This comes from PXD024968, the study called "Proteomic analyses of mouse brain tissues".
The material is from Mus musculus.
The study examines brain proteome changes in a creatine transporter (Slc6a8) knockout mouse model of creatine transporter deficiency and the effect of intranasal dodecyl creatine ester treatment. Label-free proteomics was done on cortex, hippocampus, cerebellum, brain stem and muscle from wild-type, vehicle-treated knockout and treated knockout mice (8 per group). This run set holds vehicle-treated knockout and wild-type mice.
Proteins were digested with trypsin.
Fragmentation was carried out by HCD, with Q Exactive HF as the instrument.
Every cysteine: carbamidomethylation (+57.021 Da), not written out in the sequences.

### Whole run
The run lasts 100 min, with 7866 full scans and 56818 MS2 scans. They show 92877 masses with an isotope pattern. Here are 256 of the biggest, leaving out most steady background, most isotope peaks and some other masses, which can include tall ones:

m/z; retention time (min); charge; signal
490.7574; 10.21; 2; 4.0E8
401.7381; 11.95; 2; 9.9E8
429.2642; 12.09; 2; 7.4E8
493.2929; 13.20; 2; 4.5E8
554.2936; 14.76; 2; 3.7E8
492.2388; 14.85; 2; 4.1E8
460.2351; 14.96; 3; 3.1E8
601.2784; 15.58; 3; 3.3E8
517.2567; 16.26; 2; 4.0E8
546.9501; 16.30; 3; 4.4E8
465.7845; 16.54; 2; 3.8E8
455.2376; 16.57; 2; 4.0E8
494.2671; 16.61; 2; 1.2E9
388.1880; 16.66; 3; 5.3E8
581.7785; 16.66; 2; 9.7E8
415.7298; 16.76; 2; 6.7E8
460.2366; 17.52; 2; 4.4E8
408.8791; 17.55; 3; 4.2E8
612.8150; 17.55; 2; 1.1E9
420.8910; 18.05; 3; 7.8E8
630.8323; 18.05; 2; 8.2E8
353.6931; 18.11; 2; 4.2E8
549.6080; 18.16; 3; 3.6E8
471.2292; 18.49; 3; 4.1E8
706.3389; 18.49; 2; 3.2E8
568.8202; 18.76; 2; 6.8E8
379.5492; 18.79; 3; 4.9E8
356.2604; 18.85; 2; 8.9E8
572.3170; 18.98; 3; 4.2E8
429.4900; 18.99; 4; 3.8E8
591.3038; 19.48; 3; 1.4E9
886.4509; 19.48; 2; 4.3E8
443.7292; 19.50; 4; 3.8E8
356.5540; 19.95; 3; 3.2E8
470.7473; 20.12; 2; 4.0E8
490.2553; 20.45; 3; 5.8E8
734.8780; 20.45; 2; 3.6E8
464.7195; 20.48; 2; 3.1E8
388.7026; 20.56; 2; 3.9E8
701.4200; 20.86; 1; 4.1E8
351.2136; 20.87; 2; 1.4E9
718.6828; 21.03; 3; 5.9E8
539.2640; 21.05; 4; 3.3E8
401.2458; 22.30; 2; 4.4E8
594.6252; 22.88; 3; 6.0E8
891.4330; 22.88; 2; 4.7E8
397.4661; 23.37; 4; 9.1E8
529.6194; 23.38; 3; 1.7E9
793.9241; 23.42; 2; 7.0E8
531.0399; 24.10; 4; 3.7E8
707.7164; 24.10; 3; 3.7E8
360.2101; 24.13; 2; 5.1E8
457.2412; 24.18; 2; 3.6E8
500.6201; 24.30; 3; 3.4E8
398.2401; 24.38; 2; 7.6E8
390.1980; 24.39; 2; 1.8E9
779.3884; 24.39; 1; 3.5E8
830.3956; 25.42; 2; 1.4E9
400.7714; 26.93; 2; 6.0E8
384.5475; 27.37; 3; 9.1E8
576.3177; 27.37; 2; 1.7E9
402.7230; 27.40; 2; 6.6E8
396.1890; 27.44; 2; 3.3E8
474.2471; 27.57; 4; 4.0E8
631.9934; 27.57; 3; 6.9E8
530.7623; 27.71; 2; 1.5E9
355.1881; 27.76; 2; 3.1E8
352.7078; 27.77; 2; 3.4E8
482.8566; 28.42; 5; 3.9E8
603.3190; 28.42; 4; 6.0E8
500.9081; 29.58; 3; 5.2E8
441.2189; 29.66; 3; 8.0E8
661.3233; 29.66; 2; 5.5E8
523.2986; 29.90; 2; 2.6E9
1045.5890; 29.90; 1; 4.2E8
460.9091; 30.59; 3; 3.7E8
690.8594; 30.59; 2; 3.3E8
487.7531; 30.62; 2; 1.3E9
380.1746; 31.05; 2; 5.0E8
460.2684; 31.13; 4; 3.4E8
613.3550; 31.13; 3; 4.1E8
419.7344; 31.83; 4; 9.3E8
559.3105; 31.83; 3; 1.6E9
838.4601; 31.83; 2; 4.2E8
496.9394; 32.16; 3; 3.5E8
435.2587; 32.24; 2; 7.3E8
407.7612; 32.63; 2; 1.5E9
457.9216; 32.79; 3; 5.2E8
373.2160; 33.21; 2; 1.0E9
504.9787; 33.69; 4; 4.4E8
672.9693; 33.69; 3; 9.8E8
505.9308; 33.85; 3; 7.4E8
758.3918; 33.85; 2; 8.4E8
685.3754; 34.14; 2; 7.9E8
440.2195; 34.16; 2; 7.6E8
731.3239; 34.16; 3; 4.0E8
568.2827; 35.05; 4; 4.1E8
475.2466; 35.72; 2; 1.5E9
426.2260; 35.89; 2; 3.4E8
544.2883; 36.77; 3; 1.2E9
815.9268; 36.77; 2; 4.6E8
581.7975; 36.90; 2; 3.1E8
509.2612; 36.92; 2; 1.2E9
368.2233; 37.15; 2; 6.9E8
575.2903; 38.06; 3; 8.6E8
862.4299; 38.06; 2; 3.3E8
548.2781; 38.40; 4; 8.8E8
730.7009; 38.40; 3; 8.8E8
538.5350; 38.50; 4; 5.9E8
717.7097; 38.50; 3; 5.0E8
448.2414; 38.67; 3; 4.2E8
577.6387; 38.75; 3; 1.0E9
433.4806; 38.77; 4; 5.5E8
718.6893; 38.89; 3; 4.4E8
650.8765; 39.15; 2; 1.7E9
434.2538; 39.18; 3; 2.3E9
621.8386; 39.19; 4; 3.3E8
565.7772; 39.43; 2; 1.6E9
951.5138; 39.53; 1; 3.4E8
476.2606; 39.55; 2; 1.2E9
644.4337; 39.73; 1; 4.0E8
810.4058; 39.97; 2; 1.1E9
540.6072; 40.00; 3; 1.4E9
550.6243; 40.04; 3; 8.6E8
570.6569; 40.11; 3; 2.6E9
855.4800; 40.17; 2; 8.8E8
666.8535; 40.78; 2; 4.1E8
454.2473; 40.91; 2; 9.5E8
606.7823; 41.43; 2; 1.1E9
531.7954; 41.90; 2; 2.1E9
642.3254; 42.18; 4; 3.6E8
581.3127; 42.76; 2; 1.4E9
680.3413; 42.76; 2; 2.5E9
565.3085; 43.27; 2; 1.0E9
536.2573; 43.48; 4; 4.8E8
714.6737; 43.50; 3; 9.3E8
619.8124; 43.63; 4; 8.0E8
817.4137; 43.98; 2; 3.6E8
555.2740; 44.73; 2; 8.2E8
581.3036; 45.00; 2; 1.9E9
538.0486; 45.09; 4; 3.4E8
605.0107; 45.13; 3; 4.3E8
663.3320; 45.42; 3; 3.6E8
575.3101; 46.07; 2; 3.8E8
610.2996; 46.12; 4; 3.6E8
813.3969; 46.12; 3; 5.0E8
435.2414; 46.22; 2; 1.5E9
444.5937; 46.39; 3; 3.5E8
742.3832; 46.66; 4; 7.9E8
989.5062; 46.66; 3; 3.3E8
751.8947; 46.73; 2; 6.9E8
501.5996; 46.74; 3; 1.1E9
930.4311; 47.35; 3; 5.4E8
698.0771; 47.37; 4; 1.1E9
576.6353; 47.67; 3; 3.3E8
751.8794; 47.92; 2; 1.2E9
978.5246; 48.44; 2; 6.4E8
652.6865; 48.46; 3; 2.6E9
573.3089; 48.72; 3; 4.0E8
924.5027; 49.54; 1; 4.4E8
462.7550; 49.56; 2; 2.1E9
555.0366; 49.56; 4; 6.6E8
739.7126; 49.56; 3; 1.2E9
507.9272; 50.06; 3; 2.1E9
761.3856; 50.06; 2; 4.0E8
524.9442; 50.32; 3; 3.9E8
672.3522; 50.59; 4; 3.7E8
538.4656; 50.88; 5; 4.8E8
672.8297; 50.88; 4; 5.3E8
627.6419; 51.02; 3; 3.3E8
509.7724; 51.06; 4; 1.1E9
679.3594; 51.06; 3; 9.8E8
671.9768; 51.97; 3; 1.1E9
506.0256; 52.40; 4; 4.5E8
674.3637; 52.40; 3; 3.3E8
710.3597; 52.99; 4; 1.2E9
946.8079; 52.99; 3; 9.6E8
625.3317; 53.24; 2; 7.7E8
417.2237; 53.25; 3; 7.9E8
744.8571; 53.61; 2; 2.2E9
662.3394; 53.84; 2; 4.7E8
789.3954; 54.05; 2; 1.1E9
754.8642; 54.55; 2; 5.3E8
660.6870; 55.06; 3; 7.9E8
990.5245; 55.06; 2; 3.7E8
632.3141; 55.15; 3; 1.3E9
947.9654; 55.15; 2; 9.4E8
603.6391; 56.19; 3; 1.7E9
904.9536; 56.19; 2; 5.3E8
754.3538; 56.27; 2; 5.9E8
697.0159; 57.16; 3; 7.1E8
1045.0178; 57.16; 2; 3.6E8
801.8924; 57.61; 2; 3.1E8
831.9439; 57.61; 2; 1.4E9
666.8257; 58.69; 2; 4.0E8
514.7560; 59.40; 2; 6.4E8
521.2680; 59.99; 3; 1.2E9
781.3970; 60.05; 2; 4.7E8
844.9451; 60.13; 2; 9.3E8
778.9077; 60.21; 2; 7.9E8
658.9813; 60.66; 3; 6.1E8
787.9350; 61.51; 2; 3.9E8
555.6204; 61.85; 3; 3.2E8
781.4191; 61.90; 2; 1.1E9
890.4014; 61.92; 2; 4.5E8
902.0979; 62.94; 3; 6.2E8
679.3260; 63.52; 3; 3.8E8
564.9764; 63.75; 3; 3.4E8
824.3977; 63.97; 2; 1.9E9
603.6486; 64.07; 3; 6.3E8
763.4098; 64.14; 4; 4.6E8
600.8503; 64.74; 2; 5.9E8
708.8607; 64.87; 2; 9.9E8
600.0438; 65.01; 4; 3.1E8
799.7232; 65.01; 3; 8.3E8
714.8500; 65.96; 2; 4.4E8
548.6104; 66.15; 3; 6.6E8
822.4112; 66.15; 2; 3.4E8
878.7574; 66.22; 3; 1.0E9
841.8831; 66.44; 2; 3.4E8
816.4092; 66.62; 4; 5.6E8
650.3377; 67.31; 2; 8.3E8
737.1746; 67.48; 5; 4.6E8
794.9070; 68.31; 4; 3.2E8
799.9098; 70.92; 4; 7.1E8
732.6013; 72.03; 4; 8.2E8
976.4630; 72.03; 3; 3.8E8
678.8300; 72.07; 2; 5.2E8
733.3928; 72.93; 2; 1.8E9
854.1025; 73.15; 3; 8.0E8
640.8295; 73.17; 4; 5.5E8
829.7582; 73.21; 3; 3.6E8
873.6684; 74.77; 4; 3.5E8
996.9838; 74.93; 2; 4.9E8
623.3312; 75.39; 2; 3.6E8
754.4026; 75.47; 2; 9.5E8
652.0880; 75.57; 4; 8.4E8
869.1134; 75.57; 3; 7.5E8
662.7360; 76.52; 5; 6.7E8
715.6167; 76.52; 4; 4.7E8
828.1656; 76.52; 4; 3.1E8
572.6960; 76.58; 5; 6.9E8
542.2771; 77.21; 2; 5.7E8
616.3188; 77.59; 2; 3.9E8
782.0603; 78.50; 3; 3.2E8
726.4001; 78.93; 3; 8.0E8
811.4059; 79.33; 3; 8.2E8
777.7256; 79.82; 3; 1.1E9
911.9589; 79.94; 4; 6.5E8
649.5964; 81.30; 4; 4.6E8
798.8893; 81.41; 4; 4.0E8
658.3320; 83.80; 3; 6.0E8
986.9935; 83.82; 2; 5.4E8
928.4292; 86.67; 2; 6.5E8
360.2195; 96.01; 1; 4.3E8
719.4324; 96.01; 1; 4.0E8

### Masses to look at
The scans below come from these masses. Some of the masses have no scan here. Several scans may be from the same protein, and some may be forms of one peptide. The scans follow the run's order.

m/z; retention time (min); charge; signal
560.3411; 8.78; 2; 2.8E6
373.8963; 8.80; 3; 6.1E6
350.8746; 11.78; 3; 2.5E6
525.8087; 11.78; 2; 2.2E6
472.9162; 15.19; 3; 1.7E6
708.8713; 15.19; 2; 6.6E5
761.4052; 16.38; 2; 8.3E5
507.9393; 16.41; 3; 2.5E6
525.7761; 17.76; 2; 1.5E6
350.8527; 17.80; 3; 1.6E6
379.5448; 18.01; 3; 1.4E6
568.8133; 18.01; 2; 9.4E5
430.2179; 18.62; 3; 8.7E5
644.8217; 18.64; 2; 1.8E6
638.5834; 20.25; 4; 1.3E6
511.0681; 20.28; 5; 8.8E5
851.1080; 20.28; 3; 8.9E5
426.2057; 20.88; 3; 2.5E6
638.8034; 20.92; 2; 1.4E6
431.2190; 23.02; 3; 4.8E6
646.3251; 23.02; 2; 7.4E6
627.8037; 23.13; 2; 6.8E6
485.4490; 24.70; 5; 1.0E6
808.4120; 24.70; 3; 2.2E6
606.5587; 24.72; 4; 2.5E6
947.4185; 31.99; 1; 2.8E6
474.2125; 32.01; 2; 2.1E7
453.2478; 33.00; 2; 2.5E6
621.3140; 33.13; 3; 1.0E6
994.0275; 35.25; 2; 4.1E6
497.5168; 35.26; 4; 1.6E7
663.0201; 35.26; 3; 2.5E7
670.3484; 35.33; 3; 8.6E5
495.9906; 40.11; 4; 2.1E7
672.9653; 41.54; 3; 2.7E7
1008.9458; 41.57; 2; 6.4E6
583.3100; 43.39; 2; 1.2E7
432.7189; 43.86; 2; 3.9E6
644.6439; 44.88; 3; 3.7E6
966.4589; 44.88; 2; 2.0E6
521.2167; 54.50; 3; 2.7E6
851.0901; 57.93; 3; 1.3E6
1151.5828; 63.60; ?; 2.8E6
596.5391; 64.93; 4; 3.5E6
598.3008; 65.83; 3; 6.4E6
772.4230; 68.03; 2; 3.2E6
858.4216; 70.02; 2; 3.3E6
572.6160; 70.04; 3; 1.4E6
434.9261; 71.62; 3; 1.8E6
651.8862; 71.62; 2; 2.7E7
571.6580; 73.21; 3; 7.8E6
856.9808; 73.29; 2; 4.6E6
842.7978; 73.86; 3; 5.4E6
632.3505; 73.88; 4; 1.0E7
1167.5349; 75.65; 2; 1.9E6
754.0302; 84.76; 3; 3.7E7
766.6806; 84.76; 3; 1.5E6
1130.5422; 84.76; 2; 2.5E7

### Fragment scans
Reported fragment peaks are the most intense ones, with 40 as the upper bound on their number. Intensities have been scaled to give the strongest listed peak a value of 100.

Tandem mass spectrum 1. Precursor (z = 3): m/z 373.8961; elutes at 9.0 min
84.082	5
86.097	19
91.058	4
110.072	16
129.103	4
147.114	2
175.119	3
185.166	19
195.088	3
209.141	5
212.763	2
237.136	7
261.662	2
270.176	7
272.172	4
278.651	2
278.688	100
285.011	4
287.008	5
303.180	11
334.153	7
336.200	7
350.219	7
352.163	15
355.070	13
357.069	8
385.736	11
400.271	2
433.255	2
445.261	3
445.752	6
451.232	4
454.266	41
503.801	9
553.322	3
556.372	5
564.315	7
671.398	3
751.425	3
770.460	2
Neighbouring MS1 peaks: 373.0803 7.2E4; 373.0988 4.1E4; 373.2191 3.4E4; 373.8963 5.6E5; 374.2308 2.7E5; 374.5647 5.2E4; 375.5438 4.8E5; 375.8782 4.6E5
Call: LVHVDKRPR
P(correct): 0.99
From: Titin (Ttn, A2ASS6)
Assigned peaks:
ion	m/z
imm. K-NH3	84.08
imm. L/I	86.10
imm. H	110.07
y1	175.12
a2	185.17
int. VH-CO	209.14
int. VH	237.14
y4-NH3^2	270.18
y2	272.17
y4^2	278.69
y7^3	303.18
y5^2	336.20
b3	350.22
int. HVD	352.16
y6^2	385.74
y7-H2O^2	445.26
y7-NH3^2	445.75
int. VHVD	451.23
y7^2	454.27
y8^2	503.80
y4	556.37
b5	564.32
y5	671.40
y6	770.46

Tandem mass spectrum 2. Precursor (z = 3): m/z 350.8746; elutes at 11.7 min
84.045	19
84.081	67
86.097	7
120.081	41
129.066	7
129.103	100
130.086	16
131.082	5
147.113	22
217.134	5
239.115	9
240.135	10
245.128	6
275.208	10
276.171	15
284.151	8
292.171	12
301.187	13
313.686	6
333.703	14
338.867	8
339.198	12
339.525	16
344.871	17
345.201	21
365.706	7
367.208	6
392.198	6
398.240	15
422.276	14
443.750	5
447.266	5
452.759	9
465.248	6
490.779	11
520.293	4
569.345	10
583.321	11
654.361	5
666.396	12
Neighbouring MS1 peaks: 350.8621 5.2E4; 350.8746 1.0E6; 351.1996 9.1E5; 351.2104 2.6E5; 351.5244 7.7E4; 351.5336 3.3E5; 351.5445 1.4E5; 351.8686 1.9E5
Call: QQKPFFKK
P(correct): 0.99
From: Titin (Ttn, A2ASS6)
Assigned peaks:
ion	m/z
imm. Q-NH3	84.05
imm. K-NH3	84.08
imm. F	120.08
y1-H2O	129.10
y1-NH3	130.09
y1	147.11
b2-H2O	239.12
y2	275.21
y5^2	333.70
p-H2O^3	344.87
p-NH3^3	345.20
b3-H2O	367.21
int. PFF	392.20
y3	422.28
b7-H2O^2	443.75
b7^2	452.76
b4-NH3	465.25
int. KPFF	520.29
y4	569.35
y5	666.40

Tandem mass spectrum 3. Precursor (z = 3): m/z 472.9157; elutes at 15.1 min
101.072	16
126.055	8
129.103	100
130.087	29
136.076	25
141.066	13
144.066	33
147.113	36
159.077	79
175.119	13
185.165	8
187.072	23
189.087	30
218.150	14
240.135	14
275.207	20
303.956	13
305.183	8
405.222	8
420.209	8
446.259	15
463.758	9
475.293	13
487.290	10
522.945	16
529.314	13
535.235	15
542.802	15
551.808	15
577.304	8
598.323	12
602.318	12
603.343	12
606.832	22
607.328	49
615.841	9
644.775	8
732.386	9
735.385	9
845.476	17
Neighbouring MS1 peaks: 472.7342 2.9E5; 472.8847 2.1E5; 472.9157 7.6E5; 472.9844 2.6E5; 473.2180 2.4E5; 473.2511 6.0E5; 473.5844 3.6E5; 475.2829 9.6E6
Call: DAQEKLEQAEKK
P(correct): 0.99
From: Tropomyosin beta chain (Tpm2, P58774)
Assigned peaks:
ion	m/z
imm. Q	101.07
y1-H2O	129.10
y1-NH3	130.09
y1	147.11
a2	159.08
b2	187.07
y2	275.21
y4	475.29
y8^2	487.29
y9-H2O^2	542.80
y9^2	551.81
y5	603.34
y10-H2O^2	606.83
y10-NH3^2	607.33
y10^2	615.84
y6	732.39
y7	845.48

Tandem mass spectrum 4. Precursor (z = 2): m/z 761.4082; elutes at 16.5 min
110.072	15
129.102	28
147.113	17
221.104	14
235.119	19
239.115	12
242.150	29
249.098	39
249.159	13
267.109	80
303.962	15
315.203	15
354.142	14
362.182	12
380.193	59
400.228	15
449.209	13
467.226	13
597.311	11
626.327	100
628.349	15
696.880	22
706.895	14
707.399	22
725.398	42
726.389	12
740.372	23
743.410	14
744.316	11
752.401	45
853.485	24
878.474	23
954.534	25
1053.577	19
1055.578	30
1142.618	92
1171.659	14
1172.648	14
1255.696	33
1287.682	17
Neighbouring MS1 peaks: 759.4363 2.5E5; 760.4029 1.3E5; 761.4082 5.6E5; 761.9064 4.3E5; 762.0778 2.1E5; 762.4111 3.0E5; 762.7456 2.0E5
Call: EHISTTKVPEQPR
P(correct): 0.90
From: Titin (Ttn, A2ASS6)
Assigned peaks:
ion	m/z
imm. H	110.07
a2	239.12
b2-H2O	249.10
b2	267.11
b3-H2O	362.18
b3	380.19
y3	400.23
b4-H2O	449.21
b4	467.23
y5	626.33
y11^2	628.35
y12^2	696.88
y6	725.40
p-H2O^2	752.40
y7	853.49
b8-H2O	878.47
y8	954.53
y9	1055.58
y10	1142.62
y11	1255.70

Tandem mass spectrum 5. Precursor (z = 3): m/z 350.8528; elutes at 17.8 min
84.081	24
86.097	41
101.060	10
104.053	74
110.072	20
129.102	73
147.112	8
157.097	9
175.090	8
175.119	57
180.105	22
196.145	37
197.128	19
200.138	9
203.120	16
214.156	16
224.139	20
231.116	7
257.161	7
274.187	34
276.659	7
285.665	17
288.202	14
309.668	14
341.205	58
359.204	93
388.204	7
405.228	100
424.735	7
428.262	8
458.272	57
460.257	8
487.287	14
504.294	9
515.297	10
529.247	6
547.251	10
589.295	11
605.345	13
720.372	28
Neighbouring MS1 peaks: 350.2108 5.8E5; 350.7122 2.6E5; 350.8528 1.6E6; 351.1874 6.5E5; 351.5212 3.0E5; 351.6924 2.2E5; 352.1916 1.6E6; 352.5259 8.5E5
Call: MAKDTVMVR
P(correct): 0.99
From: Titin (Ttn, A2ASS6)
Assigned peaks:
ion	m/z
imm. K-NH3	84.08
imm. M	104.05
a2	175.09
y1	175.12
y3^2	203.12
y2-NH3	257.16
y2	274.19
y3-NH3	388.20
y3	405.23
y7^2	424.74
y8^2	460.26
y4	504.29
b5-H2O	529.25
b5	547.25
y5	605.35
y6	720.37

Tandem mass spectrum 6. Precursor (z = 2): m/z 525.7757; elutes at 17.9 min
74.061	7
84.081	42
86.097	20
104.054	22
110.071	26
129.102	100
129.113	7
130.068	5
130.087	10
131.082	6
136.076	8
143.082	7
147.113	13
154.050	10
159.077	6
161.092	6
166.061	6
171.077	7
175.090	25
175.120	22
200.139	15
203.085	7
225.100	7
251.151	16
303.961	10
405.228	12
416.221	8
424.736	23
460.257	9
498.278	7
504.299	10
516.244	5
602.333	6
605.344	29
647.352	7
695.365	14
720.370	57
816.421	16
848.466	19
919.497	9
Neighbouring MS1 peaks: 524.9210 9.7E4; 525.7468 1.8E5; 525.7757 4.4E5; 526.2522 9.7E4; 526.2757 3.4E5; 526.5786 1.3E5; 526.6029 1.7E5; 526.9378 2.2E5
The same neutral mass as scan 5, at another charge and at about the same time. The peaks in common include scan 5's y1, y3, y4, y5, y6, y7^2 and y8^2.
Call: MAKDTVMVR
P(correct): 0.99
From: Titin (Ttn, A2ASS6)
Assigned peaks:
ion	m/z
imm. T	74.06
imm. K-NH3	84.08
imm. M	104.05
imm. R	129.11
a2	175.09
y1	175.12
b2	203.09
y3	405.23
y7-NH3^2	416.22
y7^2	424.74
y8^2	460.26
y4	504.30
y5	605.34
y6	720.37
y7	848.47
y8	919.50

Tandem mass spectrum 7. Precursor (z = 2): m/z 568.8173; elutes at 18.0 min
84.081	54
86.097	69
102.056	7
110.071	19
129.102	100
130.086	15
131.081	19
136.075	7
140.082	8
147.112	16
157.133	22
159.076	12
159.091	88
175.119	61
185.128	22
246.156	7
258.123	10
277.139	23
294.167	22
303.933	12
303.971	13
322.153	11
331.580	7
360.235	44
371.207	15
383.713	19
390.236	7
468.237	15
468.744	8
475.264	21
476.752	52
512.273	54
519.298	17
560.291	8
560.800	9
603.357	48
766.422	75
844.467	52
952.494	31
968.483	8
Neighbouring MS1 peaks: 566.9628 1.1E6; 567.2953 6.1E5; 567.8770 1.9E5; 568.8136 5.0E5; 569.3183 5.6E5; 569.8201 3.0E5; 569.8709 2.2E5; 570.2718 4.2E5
Call: IAWYKDGKR
P(correct): 0.90
From: Titin (Ttn, A2ASS6)
Assigned peaks:
ion	m/z
imm. K-NH3	84.08
imm. L/I	86.10
imm. Y	136.08
a2	157.13
imm. W	159.09
y1	175.12
b2	185.13
int. AW	258.12
y3	360.24
b3	371.21
y6^2	383.71
y7-NH3^2	468.24
y4	475.26
y7^2	476.75
y8^2	512.27
y5	603.36
y6	766.42
y7	952.49

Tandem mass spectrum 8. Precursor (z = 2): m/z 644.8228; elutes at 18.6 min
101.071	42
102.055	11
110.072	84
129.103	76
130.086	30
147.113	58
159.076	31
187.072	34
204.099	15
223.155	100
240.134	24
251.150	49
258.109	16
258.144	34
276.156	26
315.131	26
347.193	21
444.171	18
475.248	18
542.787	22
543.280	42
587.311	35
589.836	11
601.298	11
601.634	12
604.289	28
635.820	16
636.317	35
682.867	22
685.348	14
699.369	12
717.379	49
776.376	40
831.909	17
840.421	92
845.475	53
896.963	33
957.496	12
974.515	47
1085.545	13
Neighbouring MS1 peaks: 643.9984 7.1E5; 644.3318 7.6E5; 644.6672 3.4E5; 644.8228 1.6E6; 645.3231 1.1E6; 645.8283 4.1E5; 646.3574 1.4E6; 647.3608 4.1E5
Relative to scan 3, the neutral mass is about 128.09 Da lighter. Recurring here: scan 3's b2 and y1. Moved by the same mass: scan 3's y4 to 347.19 (y3 here), y5 to 475.25 (y4 here), y6 to 604.29 (y5 here), y7 to 717.38 (y6 here).
Call: DAQEKLEQAEK
P(correct): 0.99
From: Tropomyosin beta chain (Tpm2, P58774)
Assigned peaks:
ion	m/z
imm. Q	101.07
imm. E	102.06
y1-H2O	129.10
y1-NH3	130.09
y1	147.11
a2	159.08
b2	187.07
int. QE	258.11
y2-H2O	258.14
y2	276.16
b3	315.13
y3	347.19
b4	444.17
y4	475.25
y9-H2O^2	542.79
y9-NH3^2	543.28
y10^2	587.31
y5	604.29
p-H2O^2	635.82
p-NH3^2	636.32
b6	685.35
y6-H2O	699.37
y6	717.38
y7	845.48
y8-NH3	957.50
y8	974.52
y9-NH3	1085.55

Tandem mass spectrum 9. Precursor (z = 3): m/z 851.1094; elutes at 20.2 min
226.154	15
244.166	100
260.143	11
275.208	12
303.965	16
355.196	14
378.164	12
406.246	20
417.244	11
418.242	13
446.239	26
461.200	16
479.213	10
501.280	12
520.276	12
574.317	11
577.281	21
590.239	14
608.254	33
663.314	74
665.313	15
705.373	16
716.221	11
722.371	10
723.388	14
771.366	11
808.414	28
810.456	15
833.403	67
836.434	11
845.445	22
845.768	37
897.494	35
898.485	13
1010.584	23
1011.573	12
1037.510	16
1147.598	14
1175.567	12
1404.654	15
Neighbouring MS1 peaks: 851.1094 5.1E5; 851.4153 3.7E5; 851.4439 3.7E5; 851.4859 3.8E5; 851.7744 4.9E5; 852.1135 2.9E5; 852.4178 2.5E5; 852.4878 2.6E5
Call: TREVMVTTQEQTHISHEQIRK
P(correct): 0.90
From: Titin (Ttn, A2ASS6)
Assigned peaks:
ion	m/z
y9^2	574.32
y18^3	722.37
b13^2	771.37
y13-H2O^2	808.41
y6	810.46
p-NH3^3	845.45
y7	897.49
y8	1010.58
y19^2	1147.60
b10	1175.57
b12	1404.65

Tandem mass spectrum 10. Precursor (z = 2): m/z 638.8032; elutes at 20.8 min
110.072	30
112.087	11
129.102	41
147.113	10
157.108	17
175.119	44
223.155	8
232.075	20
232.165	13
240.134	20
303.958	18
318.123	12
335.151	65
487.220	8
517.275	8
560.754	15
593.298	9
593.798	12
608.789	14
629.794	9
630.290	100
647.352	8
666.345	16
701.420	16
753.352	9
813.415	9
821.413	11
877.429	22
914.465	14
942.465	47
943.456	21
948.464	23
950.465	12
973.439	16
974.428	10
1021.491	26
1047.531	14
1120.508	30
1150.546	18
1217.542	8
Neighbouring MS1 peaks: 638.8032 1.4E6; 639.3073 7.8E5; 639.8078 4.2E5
Call: RFGPAHFECR
P(correct): 0.99
From: Titin (Ttn, A2ASS6)
Assigned peaks:
ion	m/z
imm. H	110.07
imm. R-NH3	112.09
y1-H2O	157.11
y1	175.12
y2-NH3	318.12
y2	335.15
y8^2	487.22
y9^2	560.75
p-H2O^2	629.79
p-NH3^2	630.29
b6	666.35
b7	813.42
a8	914.47
b8	942.47
y8	973.44
y9	1120.51

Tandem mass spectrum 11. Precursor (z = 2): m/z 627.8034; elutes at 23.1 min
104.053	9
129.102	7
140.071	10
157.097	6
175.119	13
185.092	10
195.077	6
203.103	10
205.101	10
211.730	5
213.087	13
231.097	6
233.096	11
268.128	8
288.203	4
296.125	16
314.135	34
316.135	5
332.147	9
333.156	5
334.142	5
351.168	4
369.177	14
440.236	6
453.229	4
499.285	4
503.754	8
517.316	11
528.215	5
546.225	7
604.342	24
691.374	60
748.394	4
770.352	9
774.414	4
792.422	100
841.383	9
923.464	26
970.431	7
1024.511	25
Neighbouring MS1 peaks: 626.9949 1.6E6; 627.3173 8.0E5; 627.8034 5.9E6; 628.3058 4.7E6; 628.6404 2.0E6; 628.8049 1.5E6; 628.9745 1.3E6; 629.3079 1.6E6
Call: ETTMTSSTQIR
P(correct): 0.99
From: Titin (Ttn, A2ASS6)
Assigned peaks:
ion	m/z
imm. M	104.05
y1	175.12
a2	203.10
int. TM-CO	205.10
b2-H2O	213.09
b2	231.10
int. TM	233.10
y2	288.20
b3-H2O	314.14
int. TTM-H2O	316.14
b3	332.15
int. TTM	334.14
y8-H2O^2	453.23
y9-H2O^2	503.75
y4	517.32
b5-H2O	546.23
y5	604.34
y6	691.37
y7-H2O	774.41
y7	792.42
y8	923.46
y9	1024.51

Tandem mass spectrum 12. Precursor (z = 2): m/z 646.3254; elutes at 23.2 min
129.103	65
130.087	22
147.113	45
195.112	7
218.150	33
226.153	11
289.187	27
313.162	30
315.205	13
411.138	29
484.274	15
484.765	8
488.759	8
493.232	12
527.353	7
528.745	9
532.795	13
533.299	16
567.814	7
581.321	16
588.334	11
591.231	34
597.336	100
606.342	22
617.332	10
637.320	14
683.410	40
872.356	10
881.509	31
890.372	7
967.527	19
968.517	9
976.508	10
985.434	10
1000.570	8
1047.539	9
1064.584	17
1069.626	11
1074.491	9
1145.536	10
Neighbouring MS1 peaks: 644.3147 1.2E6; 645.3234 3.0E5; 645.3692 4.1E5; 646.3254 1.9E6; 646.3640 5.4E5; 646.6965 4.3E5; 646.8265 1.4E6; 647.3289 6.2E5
Call: SRS[Phospho]PTPPSIAAK
P(correct): 0.90
Next best: S[Phospho]RSPTPPSIAAK (prob. 0.05)
Localization is not certain.
From: Titin (Ttn, A2ASS6)
Assigned peaks, assuming the first:
ion	m/z
y1-H2O	129.10
y1-NH3	130.09
y1	147.11
int. PP	195.11
y2	218.15
y3	289.19
b3-H3PO4	313.16
b3	411.14
b9-H2O^2	493.23
b10-H2O^2	528.75
b5-H2O	591.23
p-H3PO4^2	597.34
p-H2O^2	637.32
y7	683.41
y9	881.51
b8	890.37
b10	1074.49
b11	1145.54

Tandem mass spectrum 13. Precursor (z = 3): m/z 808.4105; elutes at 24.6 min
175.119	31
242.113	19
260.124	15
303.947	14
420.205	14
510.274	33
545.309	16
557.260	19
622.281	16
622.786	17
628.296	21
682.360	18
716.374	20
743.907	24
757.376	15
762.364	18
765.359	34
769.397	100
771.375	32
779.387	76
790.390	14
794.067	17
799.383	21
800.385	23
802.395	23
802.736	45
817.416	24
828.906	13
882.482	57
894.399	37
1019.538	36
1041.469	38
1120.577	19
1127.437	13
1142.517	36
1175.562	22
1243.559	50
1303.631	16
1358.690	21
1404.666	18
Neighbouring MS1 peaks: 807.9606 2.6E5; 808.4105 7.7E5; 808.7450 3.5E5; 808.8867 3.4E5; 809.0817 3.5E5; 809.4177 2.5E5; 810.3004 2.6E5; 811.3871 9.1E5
Relative to scan 9, this peptide measures about 128.10 Da lighter. The peaks in common include scan 9's b10, b12 and b13^2. Shifted by that mass, divided by the ion's charge: scan 9's y6 to 682.36 (y5 here), y7 to 769.40 (y6 here), y8 to 882.48 (y7 here), y9^2 to 510.27 (y8^2 here).
Call: TREVMVTTQEQTHISHEQIR
P(correct): 0.99
From: Titin (Ttn, A2ASS6)
Assigned peaks:
ion	m/z
y1	175.12
y8^2	510.27
y4	545.31
y5	682.36
b6	716.37
b13-H2O^2	762.36
y6	769.40
b13^2	771.38
b7-NH3	800.39
p-H2O^3	802.40
p-NH3^3	802.74
b7	817.42
y7	882.48
y8	1019.54
y9	1120.58
b10	1175.56
b11	1303.63
b12	1404.67
Likely co-fragmented peptide: TGTITTFEHAHNMR [z=2] - b3 260.12, y3 420.21, y4 557.26, y5 628.30, y6 765.36, y7 894.40, y8 1041.47, y9 1142.52, y10 1243.56

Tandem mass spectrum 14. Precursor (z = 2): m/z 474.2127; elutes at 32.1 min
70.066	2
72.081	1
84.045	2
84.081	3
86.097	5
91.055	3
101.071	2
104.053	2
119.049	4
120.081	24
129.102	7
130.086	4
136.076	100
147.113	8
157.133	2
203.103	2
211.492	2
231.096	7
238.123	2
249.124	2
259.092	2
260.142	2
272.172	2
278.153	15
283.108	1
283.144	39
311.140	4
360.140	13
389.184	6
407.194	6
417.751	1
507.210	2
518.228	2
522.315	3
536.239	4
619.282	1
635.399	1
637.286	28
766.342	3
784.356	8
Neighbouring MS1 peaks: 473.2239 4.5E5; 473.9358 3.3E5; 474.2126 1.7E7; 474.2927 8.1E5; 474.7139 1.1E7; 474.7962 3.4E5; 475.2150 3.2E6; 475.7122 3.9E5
Call: YFTEEMK
P(correct): 0.99
From: Myomesin 2 (Myom2, Q14BI5)
Assigned peaks:
ion	m/z
imm. E-H2O	84.05
imm. K-NH3	84.08
imm. M	104.05
imm. F	120.08
y1-H2O	129.10
y1-NH3	130.09
imm. Y	136.08
y1	147.11
int. TE-CO	203.10
int. TE	231.10
int. FT	249.12
int. EE	259.09
y2-H2O	260.14
y2	278.15
a2	283.14
b2	311.14
int. TEE	360.14
y3-H2O	389.18
y3	407.19
int. FTEE	507.21
y4-H2O	518.23
y4	536.24
y5	637.29
y6-H2O	766.34
y6	784.36

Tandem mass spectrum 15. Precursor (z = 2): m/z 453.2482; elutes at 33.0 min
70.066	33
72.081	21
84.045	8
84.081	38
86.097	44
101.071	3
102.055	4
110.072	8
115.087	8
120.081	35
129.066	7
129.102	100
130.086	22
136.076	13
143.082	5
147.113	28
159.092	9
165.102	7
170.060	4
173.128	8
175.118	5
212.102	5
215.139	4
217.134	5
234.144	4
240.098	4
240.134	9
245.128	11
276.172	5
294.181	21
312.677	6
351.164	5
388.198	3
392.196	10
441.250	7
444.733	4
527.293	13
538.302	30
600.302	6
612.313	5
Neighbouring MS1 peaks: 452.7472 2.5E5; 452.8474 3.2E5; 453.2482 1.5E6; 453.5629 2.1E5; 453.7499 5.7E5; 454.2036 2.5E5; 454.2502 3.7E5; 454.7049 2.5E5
Call: [Gln->pyro-Glu]-QQKPFFK
P(correct): 0.99
From: Titin (Ttn, A2ASS6)
Assigned peaks:
ion	m/z
imm. P	70.07
a1	84.05
imm. K-NH3	84.08
imm. Q	101.07
imm. F	120.08
y1-H2O	129.10
y1-NH3	130.09
y1	147.11
a2	212.10
b2	240.10
y2-H2O	276.17
y2	294.18
b3-NH3	351.16
int. PFF	392.20
y3	441.25
p-NH3^2	444.73
y4	538.30
b5	612.31

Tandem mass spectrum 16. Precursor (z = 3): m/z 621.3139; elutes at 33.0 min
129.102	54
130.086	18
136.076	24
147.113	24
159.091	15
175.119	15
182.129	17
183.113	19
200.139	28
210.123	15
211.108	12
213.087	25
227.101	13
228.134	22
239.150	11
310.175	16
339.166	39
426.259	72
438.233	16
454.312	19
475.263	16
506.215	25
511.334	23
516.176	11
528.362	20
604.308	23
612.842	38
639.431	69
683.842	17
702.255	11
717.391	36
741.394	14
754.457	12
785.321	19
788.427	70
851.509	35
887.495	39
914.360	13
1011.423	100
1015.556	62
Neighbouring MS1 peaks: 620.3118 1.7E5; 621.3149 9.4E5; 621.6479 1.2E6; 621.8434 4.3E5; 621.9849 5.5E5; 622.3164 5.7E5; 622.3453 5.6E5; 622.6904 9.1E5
Call: VRVVGKPDPECEWYK
P(correct): 0.99
From: Titin (Ttn, A2ASS6)
Assigned peaks:
ion	m/z
y1-H2O	129.10
y1-NH3	130.09
imm. Y	136.08
y1	147.11
imm. W	159.09
int. PD	213.09
int. PE	227.10
b2-NH3	239.15
y2	310.18
b8^2	426.26
int. KPDP	438.23
b4	454.31
y7^2	506.22
b5	511.33
int. PECE	516.18
b6	639.43
b12^2	683.84
int. PECEW	702.26
y5	785.32
b8	851.51
y7	1011.42
Likely co-fragmented peptide: QVQVALETAQR [z=2] - y1 175.12, b2 228.13, y4 475.26, y5 604.31, y6 717.39, y7 788.43, y8 887.50, y9 1015.56

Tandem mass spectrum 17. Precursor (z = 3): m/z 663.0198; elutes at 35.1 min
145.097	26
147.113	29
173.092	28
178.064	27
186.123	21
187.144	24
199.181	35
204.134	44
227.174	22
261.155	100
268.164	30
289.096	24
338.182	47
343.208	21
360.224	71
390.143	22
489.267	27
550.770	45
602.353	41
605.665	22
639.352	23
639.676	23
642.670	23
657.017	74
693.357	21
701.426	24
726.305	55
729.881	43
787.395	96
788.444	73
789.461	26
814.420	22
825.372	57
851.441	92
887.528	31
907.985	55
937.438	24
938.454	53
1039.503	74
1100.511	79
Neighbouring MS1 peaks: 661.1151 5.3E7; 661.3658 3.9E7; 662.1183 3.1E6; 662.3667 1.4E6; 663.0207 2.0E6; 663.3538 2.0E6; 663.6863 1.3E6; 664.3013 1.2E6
Call: ATLKDDRGQDVSVLEVGGK
P(correct): 0.99
From: Myomesin 2 (Myom2, Q14BI5)
Assigned peaks:
ion	m/z
a2	145.10
y1	147.11
b2	173.09
y2-H2O	186.12
y2	204.13
y3	261.16
b3-H2O	268.16
y4	360.22
y5	489.27
b10^2	550.77
y6	602.35
p-H2O^3	657.02
b13^2	693.36
y7	701.43
y14^2	729.88
y15^2	787.40
y8	788.44
b15^2	814.42
y16^2	851.44
y9	887.53
y17^2	907.99

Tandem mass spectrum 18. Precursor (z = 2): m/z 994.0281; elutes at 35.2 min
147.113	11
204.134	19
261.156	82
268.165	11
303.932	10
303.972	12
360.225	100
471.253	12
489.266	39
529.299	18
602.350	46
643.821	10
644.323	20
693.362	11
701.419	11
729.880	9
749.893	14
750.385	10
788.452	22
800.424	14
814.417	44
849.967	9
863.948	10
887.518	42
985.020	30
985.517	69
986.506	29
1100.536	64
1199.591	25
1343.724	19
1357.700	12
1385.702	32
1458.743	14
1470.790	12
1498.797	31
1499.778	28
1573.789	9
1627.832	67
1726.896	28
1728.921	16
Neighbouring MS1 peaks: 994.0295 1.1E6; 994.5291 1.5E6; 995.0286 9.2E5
The same neutral mass as scan 17, in a different charge state and at about the same time. The peaks in common include that scan's y3, y4, y5, y6, y7, y8, y9 and y14^2.
Call: ATLKDDRGQDVSVLEVGGK
P(correct): 0.99
From: Myomesin 2 (Myom2, Q14BI5)
Assigned peaks:
ion	m/z
y1	147.11
y2	204.13
y3	261.16
b3-H2O	268.17
y4	360.23
y5-H2O	471.25
y5	489.27
b5	529.30
y6	602.35
b12^2	643.82
b6	644.32
b13^2	693.36
y7	701.42
y14^2	729.88
b14^2	749.89
y8	788.45
b7	800.42
b15^2	814.42
b16^2	863.95
y9	887.52
p-H2O^2	985.02
b9	985.52
b10	1100.54
b11	1199.59
y13	1343.72
a13	1357.70
b13	1385.70
y14	1458.74
a14	1470.79
b14	1498.80
y15	1573.79
b15	1627.83
b16	1726.90

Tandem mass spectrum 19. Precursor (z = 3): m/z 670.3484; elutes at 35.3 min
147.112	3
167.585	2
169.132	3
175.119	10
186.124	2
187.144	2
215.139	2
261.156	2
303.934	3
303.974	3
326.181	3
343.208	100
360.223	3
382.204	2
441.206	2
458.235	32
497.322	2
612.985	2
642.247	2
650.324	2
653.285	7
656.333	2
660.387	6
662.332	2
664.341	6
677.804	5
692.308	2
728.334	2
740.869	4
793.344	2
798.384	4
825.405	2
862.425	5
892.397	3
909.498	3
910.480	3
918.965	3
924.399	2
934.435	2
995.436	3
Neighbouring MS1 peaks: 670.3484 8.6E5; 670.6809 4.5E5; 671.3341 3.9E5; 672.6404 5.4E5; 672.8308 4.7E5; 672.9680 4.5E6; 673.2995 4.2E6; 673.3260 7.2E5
Call: ATLKDDRGQDVSVLEVGGK plus a sodium ion in place of a proton (+21.982 Da), site not determined
P(correct): 0.40
From: Myomesin 2 (Myom2, Q14BI5), if the peptide is right
Assigned peaks:
ion	m/z
y1	147.11
y2-H2O	186.12
y3	261.16
y4	360.22
y17^3	612.99
p-H2O^3	664.34
y14^2	740.87
y15^2	798.38
b15^2	825.41
y16^2	862.43
y9	909.50
y17^2	918.97

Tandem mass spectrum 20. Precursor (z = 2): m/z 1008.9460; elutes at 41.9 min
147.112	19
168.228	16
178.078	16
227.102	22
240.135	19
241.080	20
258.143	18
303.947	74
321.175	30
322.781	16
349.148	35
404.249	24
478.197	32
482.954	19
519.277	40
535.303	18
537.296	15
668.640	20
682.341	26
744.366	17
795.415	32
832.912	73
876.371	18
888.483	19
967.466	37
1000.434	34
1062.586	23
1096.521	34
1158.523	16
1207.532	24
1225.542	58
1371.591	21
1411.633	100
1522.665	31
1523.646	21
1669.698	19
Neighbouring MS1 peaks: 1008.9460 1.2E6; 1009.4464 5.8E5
Call: YGQEQWEEGDLYDKEK
P(correct): 0.99
From: Titin (Ttn, A2ASS6)
Assigned peaks:
ion	m/z
y1	147.11
y2-H2O	258.14
b3	349.15
y3	404.25
b4	478.20
y4	519.28
y5	682.34
y6	795.42
y8	967.47
p-NH3^2	1000.43
y9	1096.52
y10-H2O	1207.53
y10	1225.54
y11	1411.63
y12-NH3	1522.67

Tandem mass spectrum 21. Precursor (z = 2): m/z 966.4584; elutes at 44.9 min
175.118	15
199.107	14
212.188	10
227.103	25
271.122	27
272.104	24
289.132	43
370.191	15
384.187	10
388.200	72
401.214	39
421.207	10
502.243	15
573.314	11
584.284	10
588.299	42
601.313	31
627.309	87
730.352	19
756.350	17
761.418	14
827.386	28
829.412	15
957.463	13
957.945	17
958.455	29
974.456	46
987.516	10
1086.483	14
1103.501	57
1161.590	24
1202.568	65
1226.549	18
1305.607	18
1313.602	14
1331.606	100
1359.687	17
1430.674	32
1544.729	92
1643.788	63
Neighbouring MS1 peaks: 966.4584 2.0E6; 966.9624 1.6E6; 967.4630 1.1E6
Call: CKVNVEVEFAEPEPER
P(correct): 0.99
From: Titin (Ttn, A2ASS6)
Assigned peaks:
ion	m/z
y1	175.12
int. EP-CO	199.11
int. EP	227.10
b2-H2O	271.12
b2-NH3	272.10
b2	289.13
b3-H2O	370.19
y3-NH3	384.19
b3	388.20
y3	401.21
b4	502.24
a5	573.31
b5-NH3	584.28
b5	601.31
y5	627.31
b6	730.35
y6	756.35
y7	827.39
b7	829.41
p-H2O^2	957.46
p-NH3^2	957.95
b8	958.46
y8	974.46
y9	1103.50
y10	1202.57
b11	1305.61
y11-H2O	1313.60
y11	1331.61
y12	1430.67
y13	1544.73
y14	1643.79

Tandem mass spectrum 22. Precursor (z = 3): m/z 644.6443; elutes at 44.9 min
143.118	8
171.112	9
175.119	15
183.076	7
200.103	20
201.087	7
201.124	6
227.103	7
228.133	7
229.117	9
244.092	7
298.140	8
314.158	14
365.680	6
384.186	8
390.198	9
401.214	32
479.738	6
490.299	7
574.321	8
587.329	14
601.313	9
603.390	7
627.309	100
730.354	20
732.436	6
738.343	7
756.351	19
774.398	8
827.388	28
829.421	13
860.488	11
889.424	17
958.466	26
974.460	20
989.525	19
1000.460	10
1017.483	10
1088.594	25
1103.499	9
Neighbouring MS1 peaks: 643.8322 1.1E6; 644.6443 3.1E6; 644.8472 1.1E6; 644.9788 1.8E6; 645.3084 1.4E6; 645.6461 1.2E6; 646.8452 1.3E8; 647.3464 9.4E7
The same neutral mass as scan 21, at another charge and at about the same time. Shared peaks include scan 21's b8, y1, y3, y5, y6, y7, y8 and y9.
Call: CKVNVEVEFAEPEPER
P(correct): 0.99
From: Titin (Ttn, A2ASS6)
Assigned peaks:
ion	m/z
y1	175.12
int. AE-H2O	183.08
int. AE	201.09
int. VE-CO	201.12
int. EP	227.10
int. VE	229.12
int. AEP	298.14
y5^2	314.16
b6^2	365.68
y3-NH3	384.19
y3	401.21
b8^2	479.74
b5	601.31
y5	627.31
b6	730.35
y6-H2O	738.34
y6	756.35
y7	827.39
b7	829.42
b8	958.47
y8	974.46
y9	1103.50

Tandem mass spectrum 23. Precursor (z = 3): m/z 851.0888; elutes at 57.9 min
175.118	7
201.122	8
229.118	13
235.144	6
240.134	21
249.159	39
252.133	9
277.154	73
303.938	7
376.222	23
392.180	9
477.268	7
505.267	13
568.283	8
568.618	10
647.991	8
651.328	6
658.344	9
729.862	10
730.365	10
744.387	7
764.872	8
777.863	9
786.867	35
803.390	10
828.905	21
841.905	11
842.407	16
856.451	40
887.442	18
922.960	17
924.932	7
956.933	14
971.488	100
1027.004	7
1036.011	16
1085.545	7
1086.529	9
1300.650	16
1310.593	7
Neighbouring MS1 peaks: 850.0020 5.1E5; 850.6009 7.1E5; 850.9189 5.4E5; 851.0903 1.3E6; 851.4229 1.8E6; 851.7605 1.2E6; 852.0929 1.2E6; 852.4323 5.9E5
Call: not identified

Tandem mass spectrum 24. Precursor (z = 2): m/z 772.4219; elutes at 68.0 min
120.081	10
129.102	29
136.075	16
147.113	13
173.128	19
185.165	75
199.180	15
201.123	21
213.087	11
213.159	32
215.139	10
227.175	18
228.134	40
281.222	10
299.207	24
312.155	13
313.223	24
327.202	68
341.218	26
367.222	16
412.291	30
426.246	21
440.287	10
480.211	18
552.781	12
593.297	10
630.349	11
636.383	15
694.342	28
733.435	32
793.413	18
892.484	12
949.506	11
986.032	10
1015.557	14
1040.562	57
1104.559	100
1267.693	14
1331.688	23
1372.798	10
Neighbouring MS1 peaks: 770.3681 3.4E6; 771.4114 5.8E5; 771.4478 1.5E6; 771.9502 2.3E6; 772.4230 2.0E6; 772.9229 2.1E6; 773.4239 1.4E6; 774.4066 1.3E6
Call: VIGGLPDVVTIM[Oxidation]EGK
P(correct): 0.99
From: Myomesin 2 (Myom2, Q14BI5)
Assigned peaks:
ion	m/z
y1-H2O	129.10
y1	147.11
int. VT-CO	173.13
a2	185.17
int. VT	201.12
int. PD	213.09
b2	213.16
int. TI	215.14
int. IGG	228.13
a4	299.21
int. PDV	312.16
b4	327.20
int. IGGL	341.22
a5	412.29
b5	440.29
y4	480.21
y10^2	552.78
y5	593.30
y6-CH4SO	630.35
y6	694.34
y7	793.41
y8	892.48
y10-CH4SO	1040.56
y10	1104.56
y13-CH4SO	1267.69
y13	1331.69

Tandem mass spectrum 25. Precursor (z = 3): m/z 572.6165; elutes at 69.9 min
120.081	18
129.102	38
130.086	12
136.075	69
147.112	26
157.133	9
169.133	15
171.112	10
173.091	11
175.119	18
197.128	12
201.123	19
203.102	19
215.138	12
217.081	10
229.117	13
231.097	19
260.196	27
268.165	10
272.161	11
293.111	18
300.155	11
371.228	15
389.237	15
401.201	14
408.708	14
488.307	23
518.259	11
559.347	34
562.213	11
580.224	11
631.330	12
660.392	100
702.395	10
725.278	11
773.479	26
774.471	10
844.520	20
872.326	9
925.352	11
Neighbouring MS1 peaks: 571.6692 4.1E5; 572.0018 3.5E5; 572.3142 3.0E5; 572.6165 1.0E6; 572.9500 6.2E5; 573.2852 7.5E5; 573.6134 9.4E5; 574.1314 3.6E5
Call: TEEGYYEAITAVELK
P(correct): 0.99
From: Titin (Ttn, A2ASS6)
Assigned peaks:
ion	m/z
y1-H2O	129.10
y1-NH3	130.09
imm. Y	136.08
y1	147.11
int. AV	171.11
int. TA	173.09
int. IT-H2O	197.13
int. VE-CO	201.12
a2	203.10
int. IT	215.14
int. VE	229.12
b2	231.10
y2	260.20
int. TAV	272.16
int. YE	293.11
int. AVE	300.16
y3-H2O	371.23
y3	389.24
int. TAVE	401.20
y4	488.31
y5	559.35
b5-H2O	562.21
b5	580.22
y6	660.39
b6-H2O	725.28
y7	773.48
y8	844.52
b7	872.33
b8-H2O	925.35

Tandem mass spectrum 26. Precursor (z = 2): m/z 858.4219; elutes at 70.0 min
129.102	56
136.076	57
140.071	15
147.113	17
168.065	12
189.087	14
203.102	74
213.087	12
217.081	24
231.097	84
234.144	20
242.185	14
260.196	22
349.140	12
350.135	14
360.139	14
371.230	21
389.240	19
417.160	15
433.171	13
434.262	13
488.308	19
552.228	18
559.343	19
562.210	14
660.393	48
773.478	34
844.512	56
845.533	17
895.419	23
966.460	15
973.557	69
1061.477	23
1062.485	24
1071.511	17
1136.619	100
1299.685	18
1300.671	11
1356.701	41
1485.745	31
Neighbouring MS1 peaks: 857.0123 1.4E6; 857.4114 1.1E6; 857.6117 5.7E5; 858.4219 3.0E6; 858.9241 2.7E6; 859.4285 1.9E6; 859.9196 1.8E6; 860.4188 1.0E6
The same neutral mass as scan 25, at another charge and at about the same time. Shared peaks include scan 25's y1, y2, y3, y4, y5, y6, y7 and y8.
Call: TEEGYYEAITAVELK
P(correct): 0.99
From: Titin (Ttn, A2ASS6)
Assigned peaks:
ion	m/z
y1-H2O	129.10
imm. Y	136.08
y1	147.11
a2	203.10
b2-H2O	213.09
b2	231.10
y2-H2O	242.19
y2	260.20
int. EGY	350.14
b3	360.14
y3-H2O	371.23
y3	389.24
b4	417.16
y4	488.31
y5	559.34
b5-H2O	562.21
y6	660.39
y7	773.48
y8	844.51
y9	973.56
y10	1136.62
y11	1299.69
y12	1356.70
y13	1485.75

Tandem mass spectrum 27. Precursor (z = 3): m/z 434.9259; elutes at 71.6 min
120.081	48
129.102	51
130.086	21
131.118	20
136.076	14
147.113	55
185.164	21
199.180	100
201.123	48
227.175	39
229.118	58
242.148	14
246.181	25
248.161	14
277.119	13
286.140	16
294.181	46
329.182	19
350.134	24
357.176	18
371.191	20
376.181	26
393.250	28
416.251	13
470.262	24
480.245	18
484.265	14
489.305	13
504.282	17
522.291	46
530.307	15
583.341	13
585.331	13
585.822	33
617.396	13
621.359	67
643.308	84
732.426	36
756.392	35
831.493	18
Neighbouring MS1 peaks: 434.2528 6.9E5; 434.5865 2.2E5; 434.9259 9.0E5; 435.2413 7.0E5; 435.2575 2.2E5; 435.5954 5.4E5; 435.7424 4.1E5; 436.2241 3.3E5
Call: LIVEGAVVEFVK
P(correct): 0.99
From: Titin (Ttn, A2ASS6)
Assigned peaks:
ion	m/z
imm. F	120.08
y1-H2O	129.10
y1-NH3	130.09
y1	147.11
a2	199.18
b2	227.18
y2	246.18
int. VEG	286.14
int. VEGA	357.18
y3	393.25
y4-H2O	504.28
y4	522.29
b6	583.34
y5	621.36

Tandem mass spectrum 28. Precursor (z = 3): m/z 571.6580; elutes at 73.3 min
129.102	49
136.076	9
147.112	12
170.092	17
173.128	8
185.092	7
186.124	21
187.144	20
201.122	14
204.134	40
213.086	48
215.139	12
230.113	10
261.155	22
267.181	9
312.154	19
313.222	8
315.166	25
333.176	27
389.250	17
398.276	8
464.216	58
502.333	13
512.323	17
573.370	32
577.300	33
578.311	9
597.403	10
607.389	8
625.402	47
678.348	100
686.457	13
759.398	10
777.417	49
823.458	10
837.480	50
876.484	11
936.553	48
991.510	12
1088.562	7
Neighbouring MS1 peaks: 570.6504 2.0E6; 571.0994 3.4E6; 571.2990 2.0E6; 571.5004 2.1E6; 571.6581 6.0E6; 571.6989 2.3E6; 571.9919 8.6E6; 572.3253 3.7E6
Call: GKVIGGLPDVVTIMEGK
P(correct): 0.99
From: Myomesin 2 (Myom2, Q14BI5)
Assigned peaks:
ion	m/z
y1-H2O	129.10
y1	147.11
int. VT-CO	173.13
int. PD-CO	185.09
b2	186.12
int. TI-CO	187.14
int. VT	201.12
y2	204.13
int. PD	213.09
int. TI	215.14
b3-H2O	267.18
int. PDV	312.15
y3-H2O	315.17
y3	333.18
b4	398.28
y4	464.22
b6	512.32
y5	577.30
a7	597.40
b7-H2O	607.39
b7	625.40
y6	678.35
y7-H2O	759.40
y7	777.42
b9	837.48
y8	876.48
b10	936.55
y9	991.51
y10	1088.56

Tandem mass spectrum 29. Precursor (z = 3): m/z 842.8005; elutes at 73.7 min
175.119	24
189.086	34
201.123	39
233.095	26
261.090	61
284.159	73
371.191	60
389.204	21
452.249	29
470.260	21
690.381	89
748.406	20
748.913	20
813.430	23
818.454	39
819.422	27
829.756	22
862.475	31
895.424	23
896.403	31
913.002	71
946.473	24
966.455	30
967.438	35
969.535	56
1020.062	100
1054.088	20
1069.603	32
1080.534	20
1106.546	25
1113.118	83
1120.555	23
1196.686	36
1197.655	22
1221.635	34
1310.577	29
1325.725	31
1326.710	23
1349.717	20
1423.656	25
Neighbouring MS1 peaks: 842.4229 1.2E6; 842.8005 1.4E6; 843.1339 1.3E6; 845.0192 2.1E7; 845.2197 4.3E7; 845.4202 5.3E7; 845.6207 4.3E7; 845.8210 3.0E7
Call: STISVTLTVEAVEHQIKPAFVEK
P(correct): 0.99
From: Titin (Ttn, A2ASS6)
Assigned peaks:
ion	m/z
b2	189.09
int. IS	201.12
b3-H2O	284.16
b4-H2O	371.19
b4	389.20
b5-H2O	470.26
y6	690.38
y13^2	748.41
y13^2 isotope	748.91
y15^2	862.48
y16^2	913.00
y17^2	969.54
y18^2	1020.06
y19^2	1069.60
y20^2	1113.12
y10	1196.69
y11	1325.73

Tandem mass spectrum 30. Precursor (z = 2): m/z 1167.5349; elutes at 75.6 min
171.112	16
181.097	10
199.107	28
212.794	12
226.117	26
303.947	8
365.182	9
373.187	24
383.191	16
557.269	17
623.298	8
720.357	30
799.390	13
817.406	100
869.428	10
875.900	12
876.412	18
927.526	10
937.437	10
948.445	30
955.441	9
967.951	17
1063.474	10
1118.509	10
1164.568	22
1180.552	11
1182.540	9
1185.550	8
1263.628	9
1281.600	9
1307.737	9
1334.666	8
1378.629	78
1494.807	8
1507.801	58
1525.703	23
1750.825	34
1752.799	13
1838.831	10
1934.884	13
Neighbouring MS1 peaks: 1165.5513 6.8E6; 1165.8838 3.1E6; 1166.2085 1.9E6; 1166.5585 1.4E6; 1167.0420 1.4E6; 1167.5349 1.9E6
Call: AEPTPSPQFPFADMPPPDTYK at M+1
P(correct): 0.90
From: Titin (Ttn, A2ASS6)
Assigned peaks:
ion	m/z
int. PT-CO	171.11
int. PT-H2O	181.10
int. PT	199.11
int. PQ	226.12
int. PQF	373.19
int. PTPS	383.19
int. PSPQF	557.27
y5	623.30
y6	720.36
y7-H2O	799.39
y7	817.41
y15^2	875.90
b9-H2O	937.44
y8	948.45
b9	955.44
y17^2	967.95
y9	1063.47
b11-NH3	1182.54
y11	1281.60
y12	1378.63
y13	1525.70
y15	1750.83
y17	1934.88

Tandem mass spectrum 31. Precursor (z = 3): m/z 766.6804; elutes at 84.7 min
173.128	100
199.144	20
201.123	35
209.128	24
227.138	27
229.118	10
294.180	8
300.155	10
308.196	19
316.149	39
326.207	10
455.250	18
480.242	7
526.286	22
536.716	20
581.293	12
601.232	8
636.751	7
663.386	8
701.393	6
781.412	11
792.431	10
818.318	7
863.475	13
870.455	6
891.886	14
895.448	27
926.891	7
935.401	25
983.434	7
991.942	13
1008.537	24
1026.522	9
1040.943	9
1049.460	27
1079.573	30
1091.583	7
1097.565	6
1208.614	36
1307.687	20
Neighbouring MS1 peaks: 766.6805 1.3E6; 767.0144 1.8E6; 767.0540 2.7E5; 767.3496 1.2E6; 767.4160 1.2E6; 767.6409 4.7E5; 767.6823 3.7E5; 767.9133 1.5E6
Call: SLDLSGQAFDEAYAEFQQLK + a calcium ion in place of two protons (+37.947 Da) (site open)
P(correct): 0.40
From: Myomesin 2 (Myom2, Q14BI5), if the peptide is right
Assigned peaks:
ion	m/z
a2	173.13
b2	201.12
int. LD	229.12
b3	316.15
y5	663.39
y6	792.43
y7	863.48
y15^2	891.89
y16-NH3^2	926.89
y16^2	935.40
y17-NH3^2	983.43
y17^2	991.94
y8	1026.52
y18-NH3^2	1040.94
y18^2	1049.46
y9	1097.57

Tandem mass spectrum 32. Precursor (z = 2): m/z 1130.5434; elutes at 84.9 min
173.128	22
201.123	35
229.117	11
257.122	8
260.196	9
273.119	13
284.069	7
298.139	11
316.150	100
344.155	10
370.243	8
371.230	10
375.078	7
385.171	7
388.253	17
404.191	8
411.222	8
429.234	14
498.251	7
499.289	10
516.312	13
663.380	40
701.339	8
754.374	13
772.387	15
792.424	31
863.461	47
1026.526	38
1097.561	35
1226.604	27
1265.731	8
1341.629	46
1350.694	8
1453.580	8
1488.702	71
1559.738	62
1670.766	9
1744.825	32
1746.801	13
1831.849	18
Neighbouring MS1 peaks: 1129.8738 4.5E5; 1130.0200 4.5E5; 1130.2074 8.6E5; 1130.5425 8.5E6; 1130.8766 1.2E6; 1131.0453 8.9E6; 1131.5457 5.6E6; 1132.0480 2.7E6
Call: SLDLSGQAFDEAYAEFQQLK
P(correct): 0.99
From: Myomesin 2 (Myom2, Q14BI5)
Assigned peaks:
ion	m/z
a2	173.13
b2	201.12
int. LD	229.12
int. QQ	257.12
y2	260.20
int. SGQ	273.12
b3-H2O	298.14
b3	316.15
int. SGQA	344.16
y3-H2O	370.24
y3-NH3	371.23
y3	388.25
int. FQQ	404.19
b4-H2O	411.22
b4	429.23
b5-H2O	498.25
y4-NH3	499.29
y4	516.31
y5	663.38
b7	701.34
b8-H2O	754.37
b8	772.39
y6	792.42
y7	863.46
y8	1026.53
y9	1097.56
y10	1226.60
y11	1341.63
y12	1488.70
y13	1559.74
y14-NH3	1670.77
y15	1744.83
y16	1831.85

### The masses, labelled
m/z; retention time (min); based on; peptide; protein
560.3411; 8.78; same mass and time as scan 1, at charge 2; LVHVDKRPR; Ttn
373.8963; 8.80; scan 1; LVHVDKRPR; Ttn
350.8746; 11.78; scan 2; QQKPFFKK; Ttn
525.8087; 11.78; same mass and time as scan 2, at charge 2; QQKPFFKK; Ttn
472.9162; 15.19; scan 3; DAQEKLEQAEKK; Tpm2
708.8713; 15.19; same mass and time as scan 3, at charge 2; DAQEKLEQAEKK; Tpm2
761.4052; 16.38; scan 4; EHISTTKVPEQPR; Ttn
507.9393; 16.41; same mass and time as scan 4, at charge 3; EHISTTKVPEQPR; Ttn
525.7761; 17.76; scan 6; MAKDTVMVR; Ttn
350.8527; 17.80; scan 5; MAKDTVMVR; Ttn
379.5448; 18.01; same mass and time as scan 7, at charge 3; IAWYKDGKR; Ttn
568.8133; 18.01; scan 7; IAWYKDGKR; Ttn
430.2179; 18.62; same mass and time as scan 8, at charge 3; DAQEKLEQAEK; Tpm2
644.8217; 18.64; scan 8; DAQEKLEQAEK; Tpm2
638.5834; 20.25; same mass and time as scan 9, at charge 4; TREVMVTTQEQTHISHEQIRK; Ttn
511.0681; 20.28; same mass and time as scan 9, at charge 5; TREVMVTTQEQTHISHEQIRK; Ttn
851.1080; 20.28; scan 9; TREVMVTTQEQTHISHEQIRK; Ttn
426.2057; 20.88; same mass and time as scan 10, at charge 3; RFGPAHFECR; Ttn
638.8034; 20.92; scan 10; RFGPAHFECR; Ttn
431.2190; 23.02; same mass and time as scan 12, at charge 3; SRS[Phospho]PTPPSIAAK (site uncertain); Ttn
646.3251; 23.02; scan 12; SRS[Phospho]PTPPSIAAK (site uncertain); Ttn
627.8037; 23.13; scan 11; ETTMTSSTQIR; Ttn
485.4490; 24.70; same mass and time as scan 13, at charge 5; TREVMVTTQEQTHISHEQIR; Ttn
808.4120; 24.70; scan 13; TREVMVTTQEQTHISHEQIR; Ttn
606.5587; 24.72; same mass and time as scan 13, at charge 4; TREVMVTTQEQTHISHEQIR; Ttn
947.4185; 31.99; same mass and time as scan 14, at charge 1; YFTEEMK; Myom2
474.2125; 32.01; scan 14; YFTEEMK; Myom2
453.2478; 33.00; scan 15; [Gln->pyro-Glu]-QQKPFFK; Ttn
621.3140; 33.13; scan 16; VRVVGKPDPECEWYK; Ttn
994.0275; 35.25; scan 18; ATLKDDRGQDVSVLEVGGK; Myom2
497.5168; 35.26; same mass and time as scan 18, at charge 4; ATLKDDRGQDVSVLEVGGK; Myom2
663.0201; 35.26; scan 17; ATLKDDRGQDVSVLEVGGK; Myom2
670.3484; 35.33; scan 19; ATLKDDRGQDVSVLEVGGK plus a sodium ion in place of a proton (+21.982 Da), site not determined (only a guess); Myom2, if the peptide is right
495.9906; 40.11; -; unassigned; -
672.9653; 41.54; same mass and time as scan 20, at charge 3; YGQEQWEEGDLYDKEK; Ttn
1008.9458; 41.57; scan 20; YGQEQWEEGDLYDKEK; Ttn
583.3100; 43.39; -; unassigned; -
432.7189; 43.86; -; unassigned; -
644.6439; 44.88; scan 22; CKVNVEVEFAEPEPER; Ttn
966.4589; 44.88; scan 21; CKVNVEVEFAEPEPER; Ttn
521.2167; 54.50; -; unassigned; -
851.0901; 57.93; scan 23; unassigned; -
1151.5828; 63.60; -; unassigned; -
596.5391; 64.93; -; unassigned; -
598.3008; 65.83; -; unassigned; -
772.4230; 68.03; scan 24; VIGGLPDVVTIM[Oxidation]EGK; Myom2
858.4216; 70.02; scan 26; TEEGYYEAITAVELK; Ttn
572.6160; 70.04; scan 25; TEEGYYEAITAVELK; Ttn
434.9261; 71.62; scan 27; LIVEGAVVEFVK; Ttn
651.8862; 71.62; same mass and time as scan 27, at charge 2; LIVEGAVVEFVK; Ttn
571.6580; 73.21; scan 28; GKVIGGLPDVVTIMEGK; Myom2
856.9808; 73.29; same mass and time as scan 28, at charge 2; GKVIGGLPDVVTIMEGK; Myom2
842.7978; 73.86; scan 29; STISVTLTVEAVEHQIKPAFVEK; Ttn
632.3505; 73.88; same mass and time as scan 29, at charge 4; STISVTLTVEAVEHQIKPAFVEK; Ttn
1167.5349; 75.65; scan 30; AEPTPSPQFPFADMPPPDTYK at M+1; Ttn
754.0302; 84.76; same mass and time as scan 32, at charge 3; SLDLSGQAFDEAYAEFQQLK; Myom2
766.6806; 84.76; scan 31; SLDLSGQAFDEAYAEFQQLK, carrying a calcium ion in place of two protons (+37.947 Da) at an undetermined site (only a guess); Myom2, if the peptide is right
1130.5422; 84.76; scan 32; SLDLSGQAFDEAYAEFQQLK; Myom2

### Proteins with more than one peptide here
- Scans 1, 2, 4, 5, 6, 7, 9, 10, 11, 12, 13, 15, 16, 20, 21, 22, 25, 26, 27, 29 and 30: 18 peptides of Titin (Ttn, A2ASS6). These scans cover residues 262-273, 360-370, 494-514, 740-752, 803-811, 874-894, 1231-1239, 1324-1332, 1545-1567, 1649-1664, 1690-1713, 1722-1731, 2011-2025, 2105-2119 and 2266-2277 of its 35213 residues.
- Scans 3 and 8: 2 peptides of Tropomyosin beta chain (Tpm2, P58774). These scans cover residues 66-77 of its 284 residues.
- Scans 14, 17, 18, 24, 28 and 32: 5 peptides of Myomesin 2 (Myom2, Q14BI5). These scans cover residues 1200-1218, 1255-1261, 1315-1334 and 1344-1360 of its 1463 residues. Scans 19 and 31 may belong here too.